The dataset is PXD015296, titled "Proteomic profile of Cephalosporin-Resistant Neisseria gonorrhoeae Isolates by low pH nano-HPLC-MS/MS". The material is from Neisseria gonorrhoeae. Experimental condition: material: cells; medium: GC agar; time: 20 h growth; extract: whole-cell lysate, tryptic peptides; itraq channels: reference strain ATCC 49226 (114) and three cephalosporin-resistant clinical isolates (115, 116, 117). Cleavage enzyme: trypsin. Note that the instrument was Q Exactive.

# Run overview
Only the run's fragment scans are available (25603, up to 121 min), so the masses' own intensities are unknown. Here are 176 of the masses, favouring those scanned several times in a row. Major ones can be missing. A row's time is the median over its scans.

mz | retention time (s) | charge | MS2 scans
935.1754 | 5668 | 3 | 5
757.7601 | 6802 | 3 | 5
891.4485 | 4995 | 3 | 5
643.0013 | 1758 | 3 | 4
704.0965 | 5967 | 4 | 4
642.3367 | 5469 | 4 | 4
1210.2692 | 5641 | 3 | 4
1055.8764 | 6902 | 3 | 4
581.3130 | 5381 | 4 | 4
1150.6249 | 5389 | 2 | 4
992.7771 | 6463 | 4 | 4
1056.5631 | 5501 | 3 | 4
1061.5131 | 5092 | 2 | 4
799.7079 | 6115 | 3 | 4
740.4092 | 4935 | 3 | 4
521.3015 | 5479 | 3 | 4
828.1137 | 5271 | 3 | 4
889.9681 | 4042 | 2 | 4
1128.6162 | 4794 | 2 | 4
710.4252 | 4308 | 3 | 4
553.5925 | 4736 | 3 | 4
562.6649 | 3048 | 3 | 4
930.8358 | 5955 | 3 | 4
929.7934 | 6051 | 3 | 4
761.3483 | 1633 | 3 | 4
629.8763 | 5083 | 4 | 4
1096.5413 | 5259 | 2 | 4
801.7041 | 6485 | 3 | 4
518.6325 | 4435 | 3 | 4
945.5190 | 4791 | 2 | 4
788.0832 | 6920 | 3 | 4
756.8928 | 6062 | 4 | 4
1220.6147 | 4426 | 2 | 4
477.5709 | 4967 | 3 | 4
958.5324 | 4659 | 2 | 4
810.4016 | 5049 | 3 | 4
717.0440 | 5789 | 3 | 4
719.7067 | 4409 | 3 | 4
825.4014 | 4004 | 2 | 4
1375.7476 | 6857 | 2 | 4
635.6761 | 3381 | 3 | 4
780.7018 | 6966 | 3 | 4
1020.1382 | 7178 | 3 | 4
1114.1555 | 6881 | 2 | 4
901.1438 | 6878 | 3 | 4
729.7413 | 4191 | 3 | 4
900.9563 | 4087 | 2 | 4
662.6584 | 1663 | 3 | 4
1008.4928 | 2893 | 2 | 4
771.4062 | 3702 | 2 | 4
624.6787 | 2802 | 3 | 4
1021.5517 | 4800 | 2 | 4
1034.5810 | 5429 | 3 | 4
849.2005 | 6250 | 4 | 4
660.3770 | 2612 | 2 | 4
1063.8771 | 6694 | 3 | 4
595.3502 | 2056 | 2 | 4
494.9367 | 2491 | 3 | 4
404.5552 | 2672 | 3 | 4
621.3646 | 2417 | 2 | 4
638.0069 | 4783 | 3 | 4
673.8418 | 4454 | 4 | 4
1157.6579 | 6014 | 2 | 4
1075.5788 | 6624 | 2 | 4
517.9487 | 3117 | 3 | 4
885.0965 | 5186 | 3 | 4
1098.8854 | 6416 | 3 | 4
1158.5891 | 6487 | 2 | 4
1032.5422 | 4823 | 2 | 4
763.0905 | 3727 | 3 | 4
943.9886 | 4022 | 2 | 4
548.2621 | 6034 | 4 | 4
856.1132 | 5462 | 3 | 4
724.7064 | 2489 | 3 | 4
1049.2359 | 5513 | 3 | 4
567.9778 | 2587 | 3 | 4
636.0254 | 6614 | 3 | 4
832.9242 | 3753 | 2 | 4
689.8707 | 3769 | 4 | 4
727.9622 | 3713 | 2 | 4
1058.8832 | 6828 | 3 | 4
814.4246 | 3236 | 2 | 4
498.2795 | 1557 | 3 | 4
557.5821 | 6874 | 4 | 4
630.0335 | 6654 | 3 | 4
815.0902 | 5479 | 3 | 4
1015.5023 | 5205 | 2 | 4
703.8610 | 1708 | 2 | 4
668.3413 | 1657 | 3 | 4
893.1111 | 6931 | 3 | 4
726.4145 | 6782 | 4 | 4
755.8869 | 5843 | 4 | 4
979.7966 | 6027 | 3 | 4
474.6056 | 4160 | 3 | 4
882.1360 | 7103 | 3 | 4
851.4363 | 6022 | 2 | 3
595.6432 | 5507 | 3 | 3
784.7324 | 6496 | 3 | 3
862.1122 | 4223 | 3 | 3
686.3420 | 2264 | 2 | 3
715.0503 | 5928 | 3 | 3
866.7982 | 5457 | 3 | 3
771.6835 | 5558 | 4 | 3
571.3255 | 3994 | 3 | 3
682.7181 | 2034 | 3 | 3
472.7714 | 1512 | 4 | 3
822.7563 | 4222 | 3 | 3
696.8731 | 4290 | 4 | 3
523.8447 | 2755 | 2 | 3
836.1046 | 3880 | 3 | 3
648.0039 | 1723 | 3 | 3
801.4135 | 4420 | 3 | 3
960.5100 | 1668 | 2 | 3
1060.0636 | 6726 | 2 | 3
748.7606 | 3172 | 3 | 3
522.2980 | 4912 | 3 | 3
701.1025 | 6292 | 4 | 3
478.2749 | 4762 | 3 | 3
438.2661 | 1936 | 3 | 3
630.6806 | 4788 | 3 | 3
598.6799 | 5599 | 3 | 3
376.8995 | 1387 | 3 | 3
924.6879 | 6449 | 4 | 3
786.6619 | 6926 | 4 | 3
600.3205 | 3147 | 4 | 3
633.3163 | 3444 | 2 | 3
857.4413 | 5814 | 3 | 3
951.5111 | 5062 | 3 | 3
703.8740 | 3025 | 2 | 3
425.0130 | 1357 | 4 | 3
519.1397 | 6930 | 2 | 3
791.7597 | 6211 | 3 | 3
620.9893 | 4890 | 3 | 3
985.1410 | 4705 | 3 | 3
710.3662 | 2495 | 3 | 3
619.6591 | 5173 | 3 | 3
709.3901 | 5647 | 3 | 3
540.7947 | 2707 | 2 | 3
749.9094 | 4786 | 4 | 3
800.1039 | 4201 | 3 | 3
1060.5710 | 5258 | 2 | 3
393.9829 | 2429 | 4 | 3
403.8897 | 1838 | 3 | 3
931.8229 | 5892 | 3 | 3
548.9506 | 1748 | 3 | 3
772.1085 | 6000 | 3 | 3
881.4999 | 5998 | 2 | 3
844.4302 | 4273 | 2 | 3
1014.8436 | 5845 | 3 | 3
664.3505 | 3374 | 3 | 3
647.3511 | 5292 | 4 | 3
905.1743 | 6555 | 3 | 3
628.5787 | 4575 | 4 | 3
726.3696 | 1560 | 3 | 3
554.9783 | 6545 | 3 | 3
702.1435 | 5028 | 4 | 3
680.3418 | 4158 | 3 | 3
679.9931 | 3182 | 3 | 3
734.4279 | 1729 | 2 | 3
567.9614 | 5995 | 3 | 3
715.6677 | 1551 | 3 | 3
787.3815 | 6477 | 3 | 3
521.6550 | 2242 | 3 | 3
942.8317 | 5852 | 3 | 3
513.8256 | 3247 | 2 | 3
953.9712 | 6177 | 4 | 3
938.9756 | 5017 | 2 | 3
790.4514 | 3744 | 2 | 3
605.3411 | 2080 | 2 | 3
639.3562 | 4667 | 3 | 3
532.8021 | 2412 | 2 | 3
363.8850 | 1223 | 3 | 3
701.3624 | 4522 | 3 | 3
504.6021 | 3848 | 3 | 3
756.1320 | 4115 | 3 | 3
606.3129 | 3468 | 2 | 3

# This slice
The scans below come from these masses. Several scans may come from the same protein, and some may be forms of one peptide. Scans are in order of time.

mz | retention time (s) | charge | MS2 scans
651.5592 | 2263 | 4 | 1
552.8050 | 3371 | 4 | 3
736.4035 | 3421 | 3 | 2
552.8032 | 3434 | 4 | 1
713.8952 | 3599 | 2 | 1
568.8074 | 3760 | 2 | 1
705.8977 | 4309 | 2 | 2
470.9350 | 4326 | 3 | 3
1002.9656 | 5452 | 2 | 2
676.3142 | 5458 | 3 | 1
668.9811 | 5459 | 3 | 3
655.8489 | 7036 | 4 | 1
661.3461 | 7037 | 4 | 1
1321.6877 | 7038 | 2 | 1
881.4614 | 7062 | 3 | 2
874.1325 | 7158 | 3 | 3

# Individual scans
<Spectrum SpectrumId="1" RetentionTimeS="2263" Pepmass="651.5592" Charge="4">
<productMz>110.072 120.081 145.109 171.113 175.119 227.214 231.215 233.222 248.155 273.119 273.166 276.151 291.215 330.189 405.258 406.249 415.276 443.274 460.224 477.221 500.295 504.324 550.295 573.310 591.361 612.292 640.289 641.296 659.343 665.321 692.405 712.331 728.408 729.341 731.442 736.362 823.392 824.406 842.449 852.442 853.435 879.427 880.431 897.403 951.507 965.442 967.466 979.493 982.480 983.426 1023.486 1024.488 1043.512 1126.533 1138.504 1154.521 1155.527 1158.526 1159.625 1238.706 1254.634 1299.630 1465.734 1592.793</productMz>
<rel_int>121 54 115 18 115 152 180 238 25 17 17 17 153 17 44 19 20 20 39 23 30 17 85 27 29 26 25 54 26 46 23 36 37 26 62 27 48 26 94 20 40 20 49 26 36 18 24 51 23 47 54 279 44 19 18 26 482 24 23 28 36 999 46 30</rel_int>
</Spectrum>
Peptide: [iTRAQ4plex]-QGIGLDNHFQQTHC[Carbamidomethyl]SADGSDK[iTRAQ4plex] (confidence 99%)
Fragment matches:
y1: 291.215
Imm-H: 110.072
intact tag: 145.109
b7: 842.449
y4: 550.295
Imm-F: 120.081
y7: 823.392
y8: 983.426
y5: 665.321
b12-H2O: 1465.734
b6: 728.408
b10: 1254.634
b4: 500.295
y6: 736.362
b3: 443.274
a3: 415.276
b1: 273.166
b2: 330.189

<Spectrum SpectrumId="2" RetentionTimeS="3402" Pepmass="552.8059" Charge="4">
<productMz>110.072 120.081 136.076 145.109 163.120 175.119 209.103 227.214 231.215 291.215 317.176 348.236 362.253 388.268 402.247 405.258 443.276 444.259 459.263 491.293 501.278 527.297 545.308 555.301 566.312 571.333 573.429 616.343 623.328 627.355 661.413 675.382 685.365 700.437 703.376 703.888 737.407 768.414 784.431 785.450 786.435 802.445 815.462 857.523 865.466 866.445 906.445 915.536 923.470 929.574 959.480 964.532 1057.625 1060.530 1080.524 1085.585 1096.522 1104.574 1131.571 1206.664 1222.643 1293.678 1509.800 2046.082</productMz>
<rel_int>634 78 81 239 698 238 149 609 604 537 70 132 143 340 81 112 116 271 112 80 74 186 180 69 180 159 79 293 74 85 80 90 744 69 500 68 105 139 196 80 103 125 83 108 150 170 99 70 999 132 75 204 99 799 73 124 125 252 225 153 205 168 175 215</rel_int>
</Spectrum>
Peptide: [iTRAQ4plex]-QAVQNTVSSM[Oxidation]VVSGLSAPK[iTRAQ4plex] as its M+1 isotope (confidence 75%)
Fragment matches:
b5: 685.365
y1: 291.215
y2: 388.268
intact tag: 145.109
y10-NH3^2+: 566.312
b4: 571.333
b6-H2O: 768.414
b3: 443.276
b6: 786.435
y7^2+: 402.247
y7-H2O: 785.450

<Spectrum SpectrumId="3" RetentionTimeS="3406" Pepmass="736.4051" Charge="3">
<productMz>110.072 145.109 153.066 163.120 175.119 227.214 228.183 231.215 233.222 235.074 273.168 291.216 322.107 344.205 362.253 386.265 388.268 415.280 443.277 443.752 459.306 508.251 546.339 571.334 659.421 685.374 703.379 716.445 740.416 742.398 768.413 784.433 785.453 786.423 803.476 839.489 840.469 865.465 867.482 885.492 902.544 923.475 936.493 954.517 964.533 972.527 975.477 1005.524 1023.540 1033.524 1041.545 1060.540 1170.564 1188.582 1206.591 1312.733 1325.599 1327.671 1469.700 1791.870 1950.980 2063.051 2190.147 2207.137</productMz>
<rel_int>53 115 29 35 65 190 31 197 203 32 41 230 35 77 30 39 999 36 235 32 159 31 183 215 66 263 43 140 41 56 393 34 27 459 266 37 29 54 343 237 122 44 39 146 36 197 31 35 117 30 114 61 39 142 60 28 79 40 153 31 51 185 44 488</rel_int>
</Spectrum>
Peptide: [iTRAQ4plex]-QAVQNTVSSM[Oxidation]VVSGLSAPK[iTRAQ4plex] (confidence 99%)
Fragment matches:
y2: 388.268
b6: 786.423
b6-H2O: 768.413
b7-H2O: 867.482
y7: 803.476
b5: 685.374
b7: 885.492
b3: 443.277
y1: 291.216
b4: 571.334
b8: 972.527
y4: 546.339
y3: 459.306
b8-H2O: 954.517
b10-H2O: 1188.582
y6: 716.445
y8: 902.544
intact tag: 145.109
b9-H2O: 1041.545
b2: 344.205
y5: 659.421
b10: 1206.591
b1: 273.168
a3: 415.280
int(SSM[Oxidation]): 322.107
int(SM[Oxidation]): 235.074

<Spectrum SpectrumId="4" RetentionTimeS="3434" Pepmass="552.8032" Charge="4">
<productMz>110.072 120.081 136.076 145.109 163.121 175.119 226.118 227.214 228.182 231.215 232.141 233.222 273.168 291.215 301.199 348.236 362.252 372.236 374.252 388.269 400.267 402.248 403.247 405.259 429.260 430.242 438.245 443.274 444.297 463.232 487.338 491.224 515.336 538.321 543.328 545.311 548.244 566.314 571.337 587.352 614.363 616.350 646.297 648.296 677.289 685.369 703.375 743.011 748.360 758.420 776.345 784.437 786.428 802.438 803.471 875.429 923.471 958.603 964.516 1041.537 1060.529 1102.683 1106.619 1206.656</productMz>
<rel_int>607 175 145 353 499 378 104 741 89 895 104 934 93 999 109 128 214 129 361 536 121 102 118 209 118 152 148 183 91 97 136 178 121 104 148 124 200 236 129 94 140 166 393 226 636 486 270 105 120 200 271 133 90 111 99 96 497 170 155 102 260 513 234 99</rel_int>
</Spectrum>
Peptide: [iTRAQ4plex]-QAVQNTVSSM[Oxidation]VVSGLSAPK[iTRAQ4plex] as its M+1 isotope (confidence 70%)
Fragment matches:
y1: 291.215
y2: 388.269
b5: 685.369
intact tag: 145.109
y10-NH3^2+: 566.314
b3: 443.274
b4: 571.337
b9-H2O: 1041.537
y7^2+: 402.248
y7: 803.471
b1: 273.168
b6: 786.428

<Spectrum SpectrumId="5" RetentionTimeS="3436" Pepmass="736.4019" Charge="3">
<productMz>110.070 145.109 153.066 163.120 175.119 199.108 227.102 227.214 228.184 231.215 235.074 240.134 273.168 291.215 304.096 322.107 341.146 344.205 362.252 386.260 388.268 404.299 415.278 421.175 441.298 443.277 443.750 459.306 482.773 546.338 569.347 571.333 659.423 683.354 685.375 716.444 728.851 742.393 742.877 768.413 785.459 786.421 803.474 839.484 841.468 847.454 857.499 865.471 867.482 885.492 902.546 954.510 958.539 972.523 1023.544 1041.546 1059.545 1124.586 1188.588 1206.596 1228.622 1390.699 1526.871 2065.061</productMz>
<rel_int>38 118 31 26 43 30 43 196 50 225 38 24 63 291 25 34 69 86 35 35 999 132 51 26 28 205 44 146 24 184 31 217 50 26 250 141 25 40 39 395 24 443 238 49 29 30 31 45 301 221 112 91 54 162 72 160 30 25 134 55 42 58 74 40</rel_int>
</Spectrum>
The same precursor as scan 3. The peaks in common include scan 3's y1, y2, y3, y4, y5, y6, y7 and y8.
Peptide: [iTRAQ4plex]-QAVQNTVSSM[Oxidation]VVSGLSAPK[iTRAQ4plex] (confidence 99%)
Fragment matches:
y2: 388.268
b6: 786.421
b6-H2O: 768.413
b7-H2O: 867.482
y1: 291.215
b5: 685.375
y7: 803.474
b7: 885.492
b4: 571.333
b3: 443.277
y4: 546.338
b8: 972.523
b9-H2O: 1041.546
y3: 459.306
y6: 716.444
b10-H2O: 1188.588
intact tag: 145.109
y8: 902.546
b8-H2O: 954.510
b2: 344.205
b1: 273.168
b10: 1206.596
a3: 415.278
y5: 659.423
int(SM[Oxidation]): 235.074
int(SSM[Oxidation]): 322.107
a7: 857.499
y3-H2O: 441.298
int(VSSM[Oxidation]): 421.175
int(SSM[Oxidation]-H2O): 304.096
y7-H2O: 785.459

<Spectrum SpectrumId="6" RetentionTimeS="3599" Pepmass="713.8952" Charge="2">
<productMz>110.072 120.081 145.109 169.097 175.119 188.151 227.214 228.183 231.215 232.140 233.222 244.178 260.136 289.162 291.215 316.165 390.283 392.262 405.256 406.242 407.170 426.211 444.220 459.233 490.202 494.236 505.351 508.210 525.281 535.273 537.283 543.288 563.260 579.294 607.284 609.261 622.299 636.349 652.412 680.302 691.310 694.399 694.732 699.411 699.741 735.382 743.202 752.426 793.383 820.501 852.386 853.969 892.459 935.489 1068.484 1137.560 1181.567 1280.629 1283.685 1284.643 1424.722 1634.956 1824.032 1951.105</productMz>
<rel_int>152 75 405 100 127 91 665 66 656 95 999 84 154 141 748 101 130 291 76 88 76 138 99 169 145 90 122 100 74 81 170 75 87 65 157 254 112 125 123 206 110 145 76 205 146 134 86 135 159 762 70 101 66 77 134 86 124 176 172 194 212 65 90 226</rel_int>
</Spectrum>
Peptide: [iTRAQ4plex]-DM[Oxidation]TVPAFLTK[iTRAQ4plex] (confidence 99%)
Fragment matches:
y6: 820.501
y1: 291.215
intact tag: 145.109
y2: 392.262
b4: 607.284
b1: 260.136
b3-H2O: 490.202
y4: 652.412
y3: 505.351
int(PAF): 316.165
b3: 508.210
b3-CH4SO: 444.220
a1: 232.140
b2: 407.170
Imm-F: 120.081
b4-CH4SO: 543.288
a4: 579.294
Likely also present: [iTRAQ4plex]-FSDDALVMDK[iTRAQ4plex]/2 at m/z 714.87, with y2 406.242, b3 494.236, y3 537.283, b4 609.261, y4 636.349, b5 680.302, b6 793.383, y7 935.489, y9 1137.560

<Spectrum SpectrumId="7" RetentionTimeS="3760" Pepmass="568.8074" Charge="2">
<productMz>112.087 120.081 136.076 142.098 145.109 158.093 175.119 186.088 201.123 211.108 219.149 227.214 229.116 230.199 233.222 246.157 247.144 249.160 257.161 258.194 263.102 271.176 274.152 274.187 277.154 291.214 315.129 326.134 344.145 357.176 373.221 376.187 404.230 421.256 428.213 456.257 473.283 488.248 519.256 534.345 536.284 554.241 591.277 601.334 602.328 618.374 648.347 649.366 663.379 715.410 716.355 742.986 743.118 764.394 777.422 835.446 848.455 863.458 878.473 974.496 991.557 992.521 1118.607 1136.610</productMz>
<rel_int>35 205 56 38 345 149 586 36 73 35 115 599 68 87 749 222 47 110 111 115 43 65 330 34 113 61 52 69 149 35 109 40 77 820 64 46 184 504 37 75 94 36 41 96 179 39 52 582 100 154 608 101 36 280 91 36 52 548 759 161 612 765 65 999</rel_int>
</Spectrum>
Peptide: [iTRAQ4plex]-EVDLDFVR (confidence 99%)
Fragment matches:
prec: 1136.610
y3: 421.256
b5: 716.355
y1: 175.119
y5: 649.366
y7: 863.458
b3: 488.248
intact tag: 145.109
b1: 274.152
y6: 764.394
a1: 246.157
Imm-F: 120.081
int(DLD): 344.145
y1-NH3: 158.093
int(FV-CO): 219.149
y2-NH3: 257.161
b2: 373.221
b4: 601.334
y4: 536.284
y3-NH3: 404.230
int(DL-CO): 201.123
int(DL): 229.116
int(FV): 247.144
int(DF): 263.102
int(LDF): 376.187
y4-NH3: 519.256
Imm-R-NH3: 112.087
y2: 274.187
Likely also present: [iTRAQ4plex]-LYIENALR/2 at m/z 568.33, with y4 473.283, b3 534.345, y5 602.328, b4 663.379, y6 715.410, b5 777.422, y7 878.473

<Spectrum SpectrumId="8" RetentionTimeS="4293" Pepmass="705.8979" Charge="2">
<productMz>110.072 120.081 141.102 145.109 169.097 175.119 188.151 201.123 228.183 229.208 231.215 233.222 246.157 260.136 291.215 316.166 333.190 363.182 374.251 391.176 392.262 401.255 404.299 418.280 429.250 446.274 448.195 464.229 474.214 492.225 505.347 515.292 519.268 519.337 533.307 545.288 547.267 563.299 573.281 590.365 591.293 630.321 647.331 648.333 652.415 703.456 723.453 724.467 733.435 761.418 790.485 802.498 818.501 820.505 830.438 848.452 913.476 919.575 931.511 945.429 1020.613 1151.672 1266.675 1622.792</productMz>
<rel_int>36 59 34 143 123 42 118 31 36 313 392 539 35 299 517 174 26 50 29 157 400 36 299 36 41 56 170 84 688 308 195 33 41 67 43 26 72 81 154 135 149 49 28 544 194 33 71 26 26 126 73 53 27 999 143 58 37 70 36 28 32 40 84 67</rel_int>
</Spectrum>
Compared with scan 6, this peptide measures about 15.99 Da lighter. Recurring here: scan 6's b1, y1, y2, y3, y4 and y6. Moved by the same mass: scan 6's b2 to 391.176, b3 to 492.225, b4 to 591.293.
Peptide: [iTRAQ4plex]-DMTVPAFLTK[iTRAQ4plex] (confidence 99%)
Fragment matches:
y6: 820.505
b3-H2O: 474.214
y1: 291.215
y2: 392.262
b3: 492.225
b1: 260.136
y3: 505.347
y4: 652.415
int(PAF): 316.166
b2: 391.176
b4-H2O: 573.281
b4: 591.293
intact tag: 145.109
int(PA): 169.097
a3: 464.229
a4: 563.299
y5: 723.453
y7: 919.575
Imm-F: 120.081
y6-H2O: 802.498
a2: 363.182
int(PAFL): 429.250
y9: 1151.672
int(PA-CO): 141.102
y8: 1020.613
int(TV): 201.123
y2-H2O: 374.251
Likely also present: [iTRAQ4plex]-TSLSDISTATGM[Oxidation]SIADIK[iTRAQ4plex]/3 at m/z 705.71, with b2 333.190, y2 404.299, b3 446.274, b4 533.307, y4 590.365, b5 648.333, b6 761.418, b7 848.452

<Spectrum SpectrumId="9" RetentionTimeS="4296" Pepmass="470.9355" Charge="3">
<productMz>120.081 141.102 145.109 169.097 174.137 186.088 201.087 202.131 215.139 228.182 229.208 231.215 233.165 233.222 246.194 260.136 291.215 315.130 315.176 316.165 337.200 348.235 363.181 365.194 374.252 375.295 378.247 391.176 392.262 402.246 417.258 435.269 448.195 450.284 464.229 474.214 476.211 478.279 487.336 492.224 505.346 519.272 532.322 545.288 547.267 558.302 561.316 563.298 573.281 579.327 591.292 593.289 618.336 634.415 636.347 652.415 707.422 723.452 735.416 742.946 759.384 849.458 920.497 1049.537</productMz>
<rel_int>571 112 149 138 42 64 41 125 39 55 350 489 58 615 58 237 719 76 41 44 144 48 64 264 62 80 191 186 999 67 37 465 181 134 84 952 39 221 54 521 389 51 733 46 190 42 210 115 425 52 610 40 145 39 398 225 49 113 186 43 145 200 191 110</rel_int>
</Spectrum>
Same neutral mass as scan 8, at another charge and at about the same time. Shared peaks include that scan's b2, b3, b4, y1, y2, y3, y4 and y5.
Peptide: [iTRAQ4plex]-DMTVPAFLTK[iTRAQ4plex] (confidence 99%)
Fragment matches:
y2: 392.262
b3-H2O: 474.214
y1: 291.215
b4: 591.292
Imm-F: 120.081
b3: 492.224
b4-H2O: 573.281
y3: 505.346
b1: 260.136
y4: 652.415
b2: 391.176
intact tag: 145.109
b6: 759.384
int(PA): 169.097
a4: 563.298
y5: 723.452
int(PA-CO): 141.102
a3: 464.229
y6-NH3^2+: 402.246
a2: 363.181
y2-H2O: 374.252
y3-H2O: 487.336
int(PAF): 316.165
int(LT): 215.139

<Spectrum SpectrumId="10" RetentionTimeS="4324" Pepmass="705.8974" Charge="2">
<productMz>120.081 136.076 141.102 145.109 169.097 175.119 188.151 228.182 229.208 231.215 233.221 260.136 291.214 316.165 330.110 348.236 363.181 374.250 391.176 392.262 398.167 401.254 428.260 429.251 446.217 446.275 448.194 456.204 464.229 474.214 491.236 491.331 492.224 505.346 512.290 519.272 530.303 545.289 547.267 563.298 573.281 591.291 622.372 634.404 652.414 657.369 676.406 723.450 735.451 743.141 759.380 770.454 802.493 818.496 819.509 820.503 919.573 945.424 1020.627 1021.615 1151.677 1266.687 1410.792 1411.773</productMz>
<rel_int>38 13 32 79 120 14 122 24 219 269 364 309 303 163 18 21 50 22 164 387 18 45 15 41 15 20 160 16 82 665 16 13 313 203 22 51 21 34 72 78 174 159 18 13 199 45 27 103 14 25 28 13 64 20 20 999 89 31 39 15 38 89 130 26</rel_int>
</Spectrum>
Same precursor as scan 8. The peaks in common include that scan's y1, y2, y3, y4, y5, y6, y7 and y8.
Peptide: [iTRAQ4plex]-DMTVPAFLTK[iTRAQ4plex] (confidence 99%)
Fragment matches:
y6: 820.503
b3-H2O: 474.214
y2: 392.262
b3: 492.224
b1: 260.136
y1: 291.214
y3: 505.346
y4: 652.414
b4-H2O: 573.281
b2: 391.176
int(PAF): 316.165
b4: 591.291
prec: 1410.792
int(PA): 169.097
y5: 723.450
y7: 919.573
a3: 464.229
intact tag: 145.109
a4: 563.298
y6-H2O: 802.493
a2: 363.181
int(PAFL): 429.251
y8: 1020.627
Imm-F: 120.081
int(PA-CO): 141.102
b6: 759.380
y2-H2O: 374.250
y4-H2O: 634.404

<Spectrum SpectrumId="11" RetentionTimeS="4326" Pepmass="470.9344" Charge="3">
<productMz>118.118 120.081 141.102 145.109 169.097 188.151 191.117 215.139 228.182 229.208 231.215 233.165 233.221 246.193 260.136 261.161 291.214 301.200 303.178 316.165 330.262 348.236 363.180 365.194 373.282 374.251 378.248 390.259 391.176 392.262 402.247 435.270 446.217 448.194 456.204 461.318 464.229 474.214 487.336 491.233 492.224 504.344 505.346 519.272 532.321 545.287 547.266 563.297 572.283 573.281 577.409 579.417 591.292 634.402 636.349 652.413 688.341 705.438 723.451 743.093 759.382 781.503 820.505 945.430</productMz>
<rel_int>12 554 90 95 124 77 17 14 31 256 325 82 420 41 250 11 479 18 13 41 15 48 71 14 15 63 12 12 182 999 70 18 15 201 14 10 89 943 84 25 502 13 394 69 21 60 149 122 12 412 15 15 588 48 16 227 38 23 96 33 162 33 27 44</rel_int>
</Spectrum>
Same neutral mass as scan 8, at another charge. Recurring here: scan 8's b3, b4, y1, y2, y3, y4, y5 and y6.
Peptide: [iTRAQ4plex]-DMTVPAFLTK[iTRAQ4plex] (confidence 99%)
Fragment matches:
y2: 392.262
b3-H2O: 474.214
b4: 591.292
Imm-F: 120.081
b3: 492.224
y1: 291.214
b4-H2O: 573.281
y3: 505.346
b1: 260.136
y4: 652.413
b2: 391.176
b6: 759.382
int(PA): 169.097
a4: 563.297
y5: 723.451
intact tag: 145.109
int(PA-CO): 141.102
a3: 464.229
y3-H2O: 487.336
int(FL-CO): 233.165
a2: 363.180
y6-NH3^2+: 402.247
y2-H2O: 374.251
y4-H2O: 634.402
int(PAF): 316.165
b5: 688.341
y6: 820.505
y5-H2O: 705.438
int(LT): 215.139
int(FL): 261.161

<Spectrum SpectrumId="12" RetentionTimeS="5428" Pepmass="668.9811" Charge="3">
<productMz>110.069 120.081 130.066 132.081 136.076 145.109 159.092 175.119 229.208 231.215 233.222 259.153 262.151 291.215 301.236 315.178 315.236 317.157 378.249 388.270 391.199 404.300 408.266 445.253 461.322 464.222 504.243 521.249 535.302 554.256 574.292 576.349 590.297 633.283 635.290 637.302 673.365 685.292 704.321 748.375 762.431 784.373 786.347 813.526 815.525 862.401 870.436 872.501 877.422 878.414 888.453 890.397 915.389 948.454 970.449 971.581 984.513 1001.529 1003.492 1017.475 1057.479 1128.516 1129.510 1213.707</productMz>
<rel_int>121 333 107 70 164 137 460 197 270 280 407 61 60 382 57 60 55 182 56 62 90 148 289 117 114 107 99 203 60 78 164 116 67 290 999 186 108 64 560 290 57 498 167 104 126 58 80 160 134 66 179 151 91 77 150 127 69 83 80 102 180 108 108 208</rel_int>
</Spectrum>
Peptide: [iTRAQ4plex]-GDFGNLEASWFNNAYR (confidence 99%)
Fragment matches:
b5: 635.290
y6: 784.373
Imm-W: 159.092
Imm-F: 120.081
b6: 748.375
b4: 521.249
y1: 175.119
y5: 637.302
b2: 317.157
y8: 1057.479
Imm-Y: 136.076
y7: 970.449
intact tag: 145.109
b7: 877.422
y9 isotope: 1129.510
y9: 1128.516
b3: 464.222
b9-H2O: 1017.475
b8: 948.454
Likely also present: [iTRAQ4plex]-TEEEAWLLNTVEAQAR/3 at m/z 668.68, with y4 445.253, b3 504.243, y5 574.292, b4 633.283, y6 673.365, b5 704.321, y8 888.453, b6 890.397

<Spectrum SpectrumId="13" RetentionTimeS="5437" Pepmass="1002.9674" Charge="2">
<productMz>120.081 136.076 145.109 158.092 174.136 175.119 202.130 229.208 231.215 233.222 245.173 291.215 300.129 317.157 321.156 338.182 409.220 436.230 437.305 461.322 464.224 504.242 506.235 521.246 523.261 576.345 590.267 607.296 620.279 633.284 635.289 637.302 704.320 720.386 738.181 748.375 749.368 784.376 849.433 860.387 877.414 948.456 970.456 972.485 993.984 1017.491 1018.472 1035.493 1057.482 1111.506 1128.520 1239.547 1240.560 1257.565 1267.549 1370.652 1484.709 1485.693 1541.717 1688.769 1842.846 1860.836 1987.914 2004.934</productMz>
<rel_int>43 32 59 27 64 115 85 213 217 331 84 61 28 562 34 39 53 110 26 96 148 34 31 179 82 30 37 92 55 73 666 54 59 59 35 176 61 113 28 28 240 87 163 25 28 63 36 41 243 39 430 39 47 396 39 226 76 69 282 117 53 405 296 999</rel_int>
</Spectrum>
Same neutral mass as scan 12, in a different charge state and at about the same time. Recurring here: scan 12's b7, b8, y1, y5, y6, y7, y8 and y9.
Peptide: [iTRAQ4plex]-GDFGNLEASWFNNAYR (confidence 99%)
Fragment matches:
prec: 2004.934
b5: 635.289
b2: 317.157
y9: 1128.520
y10: 1257.565
y13: 1541.717
y8: 1057.482
b7: 877.414
y11: 1370.652
b4: 521.246
b6: 748.375
y7: 970.456
b3: 464.224
y14: 1688.769
y1: 175.119
y6: 784.376
a3: 436.230
a5: 607.296
b8: 948.456
b1: 202.130
y4: 523.261
y12: 1484.709
a1: 174.136
intact tag: 145.109
y5-NH3: 620.279
y5: 637.302
y3: 409.220
y10-H2O isotope: 1240.560
Imm-F: 120.081
b9: 1035.493
y2: 338.182
y10-H2O: 1239.547
y9-NH3: 1111.506
b9-NH3: 1018.472
y2-NH3: 321.156
Imm-Y: 136.076
y4-NH3: 506.235
int(NNA): 300.129
b7-NH3: 860.387
y1-NH3: 158.092

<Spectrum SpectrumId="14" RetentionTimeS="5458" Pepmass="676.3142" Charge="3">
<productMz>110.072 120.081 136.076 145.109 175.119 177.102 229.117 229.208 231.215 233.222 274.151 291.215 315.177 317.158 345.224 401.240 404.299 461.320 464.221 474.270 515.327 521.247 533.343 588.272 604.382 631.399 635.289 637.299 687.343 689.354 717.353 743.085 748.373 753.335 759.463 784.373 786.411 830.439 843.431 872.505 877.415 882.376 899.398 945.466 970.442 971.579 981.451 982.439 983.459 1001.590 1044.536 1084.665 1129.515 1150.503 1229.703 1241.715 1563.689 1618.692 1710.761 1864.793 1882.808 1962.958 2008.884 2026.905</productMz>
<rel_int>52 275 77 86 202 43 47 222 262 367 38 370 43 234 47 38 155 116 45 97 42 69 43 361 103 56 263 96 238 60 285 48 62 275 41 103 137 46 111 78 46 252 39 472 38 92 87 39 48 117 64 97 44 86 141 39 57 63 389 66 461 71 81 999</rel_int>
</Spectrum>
Compared with scan 12, the neutral mass is about 22.00 Da heavier. The peaks in common include that scan's b2, b3, b4, b5, b6, y1, y5 and y6. Shifted by that mass: scan 12's b8 to 970.442.
Peptide: [iTRAQ4plex]-GDFGNLEASWFNNAYR, carrying a sodium ion in place of a proton (+21.982 Da) at an undetermined site (confidence 90%)
Fragment matches:
prec: 2026.905
y14: 1710.761
Imm-F: 120.081
b5: 635.289
b7-NH3: 882.376
b2: 317.158
y1: 175.119
y6: 784.373
y5: 637.299
intact tag: 145.109
Imm-Y: 136.076
b4: 521.247
b13: 1618.692
b6: 748.373
y13: 1563.689
b3: 464.221
b7: 899.398
b8: 970.442

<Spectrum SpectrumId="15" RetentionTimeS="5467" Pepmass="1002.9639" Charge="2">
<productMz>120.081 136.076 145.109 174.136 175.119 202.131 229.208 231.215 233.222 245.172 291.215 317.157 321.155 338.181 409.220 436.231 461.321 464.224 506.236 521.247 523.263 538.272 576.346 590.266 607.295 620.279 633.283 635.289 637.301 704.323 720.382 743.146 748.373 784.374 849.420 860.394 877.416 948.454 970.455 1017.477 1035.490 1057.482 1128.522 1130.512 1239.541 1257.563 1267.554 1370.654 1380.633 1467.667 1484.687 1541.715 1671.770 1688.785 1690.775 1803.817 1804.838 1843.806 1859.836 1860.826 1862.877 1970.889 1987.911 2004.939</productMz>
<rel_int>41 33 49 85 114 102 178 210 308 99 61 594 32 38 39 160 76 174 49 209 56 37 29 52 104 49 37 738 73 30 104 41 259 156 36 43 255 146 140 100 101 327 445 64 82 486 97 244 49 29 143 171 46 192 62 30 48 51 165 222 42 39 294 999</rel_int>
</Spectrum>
The same precursor as scan 13. Shared peaks include that scan's y7, y8, y9, y10, y11, y12, y13 and y14.
Peptide: [iTRAQ4plex]-GDFGNLEASWFNNAYR (confidence 90%)
Fragment matches:
prec: 2004.939
b5: 635.289
b2: 317.157
y10: 1257.563
y9: 1128.522
y8: 1057.482
b6: 748.373
b7: 877.416
y11: 1370.654
b4: 521.247
y14: 1688.785
b3: 464.224
y13: 1541.715
a3: 436.231
y6: 784.374
b8: 948.454
y12: 1484.687
y7: 970.455
y1: 175.119
a5: 607.295
a6: 720.382
b1: 202.131
b9: 1035.490
b9-H2O: 1017.477
a1: 174.136
y10-H2O: 1239.541
y5: 637.301
y4: 523.263
y5-NH3: 620.279
intact tag: 145.109
y4-NH3: 506.236
y14-NH3: 1671.770
b7-NH3: 860.394
Imm-F: 120.081
y3: 409.220
y2: 338.181
a7: 849.420
Imm-Y: 136.076
y2-NH3: 321.155
y15: 1803.817
y12-NH3: 1467.667

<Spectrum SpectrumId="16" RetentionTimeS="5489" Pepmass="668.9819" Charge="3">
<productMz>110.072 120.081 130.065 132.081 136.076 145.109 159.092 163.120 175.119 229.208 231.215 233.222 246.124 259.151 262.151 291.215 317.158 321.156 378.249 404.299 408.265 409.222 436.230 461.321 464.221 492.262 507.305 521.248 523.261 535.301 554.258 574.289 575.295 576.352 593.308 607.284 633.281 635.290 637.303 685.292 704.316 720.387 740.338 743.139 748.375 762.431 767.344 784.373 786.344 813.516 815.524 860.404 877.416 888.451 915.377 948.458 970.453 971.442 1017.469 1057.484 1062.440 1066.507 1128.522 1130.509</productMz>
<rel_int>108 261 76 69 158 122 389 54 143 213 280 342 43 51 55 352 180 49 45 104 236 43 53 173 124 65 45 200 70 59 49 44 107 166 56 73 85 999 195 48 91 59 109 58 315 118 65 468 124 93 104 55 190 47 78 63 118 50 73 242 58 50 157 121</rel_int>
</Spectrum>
The same precursor as scan 12. The peaks in common include scan 12's b7, b8, y1, y5, y6, y7, y8 and y9.
Peptide: [iTRAQ4plex]-GDFGNLEASWFNNAYR (confidence 99%)
Fragment matches:
b5: 635.290
y6: 784.373
Imm-W: 159.092
b6: 748.375
Imm-F: 120.081
y8: 1057.484
b4: 521.248
y5: 637.303
b7: 877.416
b2: 317.158
Imm-Y: 136.076
y9: 1128.522
y1: 175.119
intact tag: 145.109
y7: 970.453
b9-H2O: 1017.469
y4: 523.261
y6-NH3: 767.344
b8: 948.458
a3: 436.230
y2-NH3: 321.156
y3: 409.222

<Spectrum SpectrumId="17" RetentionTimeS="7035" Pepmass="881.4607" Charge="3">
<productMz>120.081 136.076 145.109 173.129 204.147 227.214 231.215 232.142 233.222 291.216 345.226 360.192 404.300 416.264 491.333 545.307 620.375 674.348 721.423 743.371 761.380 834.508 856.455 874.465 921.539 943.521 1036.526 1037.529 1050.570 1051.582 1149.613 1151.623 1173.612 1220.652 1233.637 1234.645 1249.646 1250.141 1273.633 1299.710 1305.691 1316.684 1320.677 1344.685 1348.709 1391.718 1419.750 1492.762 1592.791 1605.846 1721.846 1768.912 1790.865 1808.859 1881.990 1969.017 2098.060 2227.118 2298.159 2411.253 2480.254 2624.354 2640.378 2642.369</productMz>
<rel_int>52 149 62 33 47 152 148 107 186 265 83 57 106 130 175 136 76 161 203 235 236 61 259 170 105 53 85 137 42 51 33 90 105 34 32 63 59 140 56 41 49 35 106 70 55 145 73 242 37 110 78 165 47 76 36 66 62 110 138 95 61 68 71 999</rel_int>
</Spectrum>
Peptide: none found

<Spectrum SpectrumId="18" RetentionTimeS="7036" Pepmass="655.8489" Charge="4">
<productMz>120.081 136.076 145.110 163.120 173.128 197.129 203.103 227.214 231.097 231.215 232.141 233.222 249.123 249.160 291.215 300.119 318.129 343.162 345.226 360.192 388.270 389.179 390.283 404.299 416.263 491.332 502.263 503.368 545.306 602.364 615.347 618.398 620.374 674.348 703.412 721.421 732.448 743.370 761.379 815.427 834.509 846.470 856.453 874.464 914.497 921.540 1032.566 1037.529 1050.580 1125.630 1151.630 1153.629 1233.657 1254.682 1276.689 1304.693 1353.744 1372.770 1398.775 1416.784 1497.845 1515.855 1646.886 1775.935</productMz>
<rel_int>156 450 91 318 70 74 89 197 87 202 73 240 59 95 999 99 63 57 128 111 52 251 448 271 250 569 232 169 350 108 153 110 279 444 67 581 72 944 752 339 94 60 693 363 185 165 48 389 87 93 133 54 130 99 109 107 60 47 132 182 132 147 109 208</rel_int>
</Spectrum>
Peptide: [iTRAQ4plex]-SLAEESIYLTAFTESITESLK[iTRAQ4plex] (confidence 99%)
Fragment matches:
y1: 291.215
b6-H2O: 743.370
b6: 761.379
b7-H2O: 856.453
y5: 721.421
y3: 491.332
Imm-Y: 136.076
b5: 674.348
b8: 1037.529
b7: 874.464
b4: 545.306
y4: 620.374
y2: 404.299
b3: 416.263
y7: 921.540
Imm-F: 120.081
y9: 1151.630
b10-H2O: 1233.657
b2: 345.226
y4-H2O: 602.364
b11-H2O: 1304.693
int(TES-H2O): 300.119
y6: 834.509
intact tag: 145.110
int(TE-CO): 203.103
int(TE): 231.097
y8: 1050.580
b1: 232.141
y5-H2O: 703.412
int(TES): 318.129
a7: 846.470
int(FT): 249.123
a3: 388.270
y8-H2O: 1032.566

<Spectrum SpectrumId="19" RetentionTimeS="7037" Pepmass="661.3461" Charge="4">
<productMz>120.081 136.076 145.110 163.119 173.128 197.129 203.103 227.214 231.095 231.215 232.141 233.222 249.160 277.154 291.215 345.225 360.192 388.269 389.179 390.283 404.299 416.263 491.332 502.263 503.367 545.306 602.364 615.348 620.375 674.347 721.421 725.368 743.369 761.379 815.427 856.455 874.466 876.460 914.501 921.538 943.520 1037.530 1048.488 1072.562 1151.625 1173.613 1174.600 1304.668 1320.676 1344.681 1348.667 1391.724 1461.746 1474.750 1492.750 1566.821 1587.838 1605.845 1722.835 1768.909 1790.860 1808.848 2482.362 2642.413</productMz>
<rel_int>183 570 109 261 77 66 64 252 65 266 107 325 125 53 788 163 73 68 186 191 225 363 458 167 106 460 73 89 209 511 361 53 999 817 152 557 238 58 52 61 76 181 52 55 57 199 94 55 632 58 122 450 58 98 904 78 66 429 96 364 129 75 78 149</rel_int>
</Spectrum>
Relative to scan 18, this peptide measures about 21.99 Da heavier. Recurring here: that scan's b7, b8, y1, y2, y3, y4, y5 and y7. Moved by the same mass: that scan's y8 to 1072.562, y9 to 1173.613.
Peptide: [iTRAQ4plex]-SLAEESIYLTAFTESITESLK[iTRAQ4plex] + a sodium ion in place of a proton (+21.982 Da) (site open) (confidence 90%)
Fragment matches:
b6-H2O: 743.369
y12: 1492.750
b6: 761.379
y1: 291.215
y10: 1320.676
Imm-Y: 136.076
b7-H2O: 856.455
b5: 674.347
b4: 545.306
y3: 491.332
y11: 1391.724
y13: 1605.845
y14: 1768.909
b3: 416.263
y5: 721.421
b7: 874.466
y2: 404.299
y4: 620.375
y9: 1173.613
Imm-F: 120.081
b8: 1037.530
b2: 345.225
b15-H2O: 1790.860
int(IY-CO): 249.160
intact tag: 145.110
b1: 232.141
y12-H2O: 1474.750
y4-H2O: 602.364
a3: 388.269
y13-H2O: 1587.838
y7: 921.538
y8: 1072.562
int(IY): 277.154

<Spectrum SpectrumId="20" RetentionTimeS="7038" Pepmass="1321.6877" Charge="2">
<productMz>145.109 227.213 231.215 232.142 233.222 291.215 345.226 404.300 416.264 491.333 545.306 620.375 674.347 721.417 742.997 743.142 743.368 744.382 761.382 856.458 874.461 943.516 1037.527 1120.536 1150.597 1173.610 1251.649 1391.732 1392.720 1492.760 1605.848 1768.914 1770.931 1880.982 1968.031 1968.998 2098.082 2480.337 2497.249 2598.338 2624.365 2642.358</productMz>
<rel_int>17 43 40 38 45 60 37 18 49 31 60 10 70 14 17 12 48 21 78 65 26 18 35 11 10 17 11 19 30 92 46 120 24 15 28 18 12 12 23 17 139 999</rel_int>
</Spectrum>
The same neutral mass as scan 19, at another charge and at about the same time. Recurring here: scan 19's y3, y4, y5, y9, y11, y12, y13 and y14.
Peptide: [iTRAQ4plex]-SLAEESIYLTAFTESITESLK[iTRAQ4plex] with a sodium ion in place of a proton (+21.982 Da) (unlocalised) (confidence 90%)
Fragment matches:
prec: 2642.358
y14: 1768.914
y12: 1492.760
b6: 761.382
b5: 674.347
b7-H2O: 856.458
y1: 291.215
b4: 545.306
b3: 416.264
b6-H2O: 743.368
y13: 1605.848
b1: 232.142
b2: 345.226
b8: 1037.527
y3: 491.333
b7: 874.461
y11: 1391.732
y2: 404.300
intact tag: 145.109
y9: 1173.610
y5: 721.417
y17: 2098.082
b10: 1251.649
b9: 1150.597
y4: 620.375

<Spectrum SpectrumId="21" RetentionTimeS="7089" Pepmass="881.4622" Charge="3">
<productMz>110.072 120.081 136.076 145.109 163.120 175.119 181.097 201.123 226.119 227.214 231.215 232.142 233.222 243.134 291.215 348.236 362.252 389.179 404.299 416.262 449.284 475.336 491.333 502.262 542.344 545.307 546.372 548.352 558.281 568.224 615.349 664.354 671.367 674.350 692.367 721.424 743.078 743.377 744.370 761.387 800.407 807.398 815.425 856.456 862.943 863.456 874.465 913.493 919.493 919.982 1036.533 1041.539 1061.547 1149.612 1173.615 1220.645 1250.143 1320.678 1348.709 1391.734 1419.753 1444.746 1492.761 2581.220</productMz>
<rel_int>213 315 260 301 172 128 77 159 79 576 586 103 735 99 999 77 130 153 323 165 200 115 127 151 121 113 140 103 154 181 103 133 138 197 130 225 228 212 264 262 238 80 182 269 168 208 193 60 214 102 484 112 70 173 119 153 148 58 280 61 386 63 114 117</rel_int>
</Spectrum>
The same neutral mass as scan 20, at another charge. The peaks in common include scan 20's b7, y1, y2, y3, y5, y9, y11 and y12.
Peptide: [iTRAQ4plex]-SLAEESIYLTAFTESITESLK[iTRAQ4plex] with a sodium ion in place of a proton (+21.982 Da) (unlocalised) (confidence 90%)
Fragment matches:
y1: 291.215
y2: 404.299
Imm-F: 120.081
intact tag: 145.109
b7-H2O: 856.456
b6: 761.387
Imm-Y: 136.076
y5: 721.424
b6-H2O: 743.377
b5: 674.350
b7: 874.465
b3: 416.262
y3: 491.333
y9: 1173.615
y12: 1492.761
b4: 545.307
b1: 232.142
y11: 1391.734
y10: 1320.678

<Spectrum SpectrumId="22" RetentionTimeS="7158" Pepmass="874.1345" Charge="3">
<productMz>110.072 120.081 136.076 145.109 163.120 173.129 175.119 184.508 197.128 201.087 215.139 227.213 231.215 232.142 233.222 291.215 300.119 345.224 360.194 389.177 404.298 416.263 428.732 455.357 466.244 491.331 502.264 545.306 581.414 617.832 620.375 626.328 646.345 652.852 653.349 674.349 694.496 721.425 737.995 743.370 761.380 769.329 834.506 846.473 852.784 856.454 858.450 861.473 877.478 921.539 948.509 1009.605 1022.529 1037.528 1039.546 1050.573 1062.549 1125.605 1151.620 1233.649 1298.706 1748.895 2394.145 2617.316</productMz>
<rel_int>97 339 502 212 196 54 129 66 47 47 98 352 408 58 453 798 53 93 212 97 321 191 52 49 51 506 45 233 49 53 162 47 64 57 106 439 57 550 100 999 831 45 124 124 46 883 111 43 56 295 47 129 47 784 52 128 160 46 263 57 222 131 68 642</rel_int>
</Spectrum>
The same neutral mass as scan 18, in a different charge state, but 2 min later. Recurring here: that scan's y2, y3, y4, y5, y6, y7, y8 and y9.
Peptide: [iTRAQ4plex]-SLAEESIYLTAFTESITESLK[iTRAQ4plex] (confidence 99%)
Fragment matches:
b6-H2O: 743.370
b7-H2O: 856.454
b6: 761.380
y1: 291.215
b8: 1037.528
y5: 721.425
y3: 491.331
Imm-Y: 136.076
b5: 674.349
Imm-F: 120.081
y2: 404.298
y7: 921.539
y9: 1151.620
b4: 545.306
y10: 1298.706
intact tag: 145.109
b3: 416.263
y4: 620.375
y8: 1050.573
y6: 834.506
int(LT): 215.139
b2: 345.224
b1: 232.142
b10-H2O: 1233.649
int(AE): 201.087
int(LT-H2O): 197.128

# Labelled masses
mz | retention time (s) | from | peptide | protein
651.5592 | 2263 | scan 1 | [iTRAQ4plex]-QGIGLDNHFQQTHC[Carbamidomethyl]SADGSDK[iTRAQ4plex] | tbpA
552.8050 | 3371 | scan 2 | [iTRAQ4plex]-QAVQNTVSSM[Oxidation]VVSGLSAPK[iTRAQ4plex] as its M+1 isotope (uncertain) | Uncharacterized conserved protein (A0AB74EG37), if the peptide is right
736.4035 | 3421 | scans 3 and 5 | [iTRAQ4plex]-QAVQNTVSSM[Oxidation]VVSGLSAPK[iTRAQ4plex] | Uncharacterized conserved protein (A0AB74EG37)
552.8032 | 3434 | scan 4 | [iTRAQ4plex]-QAVQNTVSSM[Oxidation]VVSGLSAPK[iTRAQ4plex] as its M+1 isotope (uncertain) | Uncharacterized conserved protein (A0AB74EG37), if the peptide is right
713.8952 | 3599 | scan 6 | [iTRAQ4plex]-DM[Oxidation]TVPAFLTK[iTRAQ4plex] | tbpA
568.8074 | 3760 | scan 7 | [iTRAQ4plex]-EVDLDFVR | Uncharacterized conserved protein (A0AB74EG37)
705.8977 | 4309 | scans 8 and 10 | [iTRAQ4plex]-DMTVPAFLTK[iTRAQ4plex] | tbpA
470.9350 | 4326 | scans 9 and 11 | [iTRAQ4plex]-DMTVPAFLTK[iTRAQ4plex] | tbpA
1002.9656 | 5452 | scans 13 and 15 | [iTRAQ4plex]-GDFGNLEASWFNNAYR | tbpA
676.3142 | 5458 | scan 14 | [iTRAQ4plex]-GDFGNLEASWFNNAYR with a sodium ion in place of a proton (+21.982 Da) (unlocalised) | tbpA
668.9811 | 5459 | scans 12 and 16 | [iTRAQ4plex]-GDFGNLEASWFNNAYR | tbpA
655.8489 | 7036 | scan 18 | [iTRAQ4plex]-SLAEESIYLTAFTESITESLK[iTRAQ4plex] | Uncharacterized conserved protein (A0AB74EG37)
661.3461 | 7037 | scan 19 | [iTRAQ4plex]-SLAEESIYLTAFTESITESLK[iTRAQ4plex] and a sodium ion in place of a proton (+21.982 Da), position not fixed by the fragments | Uncharacterized conserved protein (A0AB74EG37)
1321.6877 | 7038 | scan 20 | [iTRAQ4plex]-SLAEESIYLTAFTESITESLK[iTRAQ4plex] and a sodium ion in place of a proton (+21.982 Da), position not fixed by the fragments | Uncharacterized conserved protein (A0AB74EG37)
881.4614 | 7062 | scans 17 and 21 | [iTRAQ4plex]-SLAEESIYLTAFTESITESLK[iTRAQ4plex] + a sodium ion in place of a proton (+21.982 Da) (site open) | Uncharacterized conserved protein (A0AB74EG37)
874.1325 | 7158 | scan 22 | [iTRAQ4plex]-SLAEESIYLTAFTESITESLK[iTRAQ4plex] | Uncharacterized conserved protein (A0AB74EG37)

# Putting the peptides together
- Scans 1, 6, 8, 9, 10, 11, 12, 13, 14, 15 and 16: 3 peptides of Transferrin-binding protein A (tbpA, Q01996). These scans cover residues 342-351, 433-453 and 686-701 of its 915 residues.
- Scans 3, 5, 7, 18, 19, 20, 21 and 22: 3 peptides of Uncharacterized conserved protein (WHOF_00524, A0AB74EG37). These scans cover residues 172-200 and 226-244 of its 386 residues. Scans 2 and 4 may belong here too.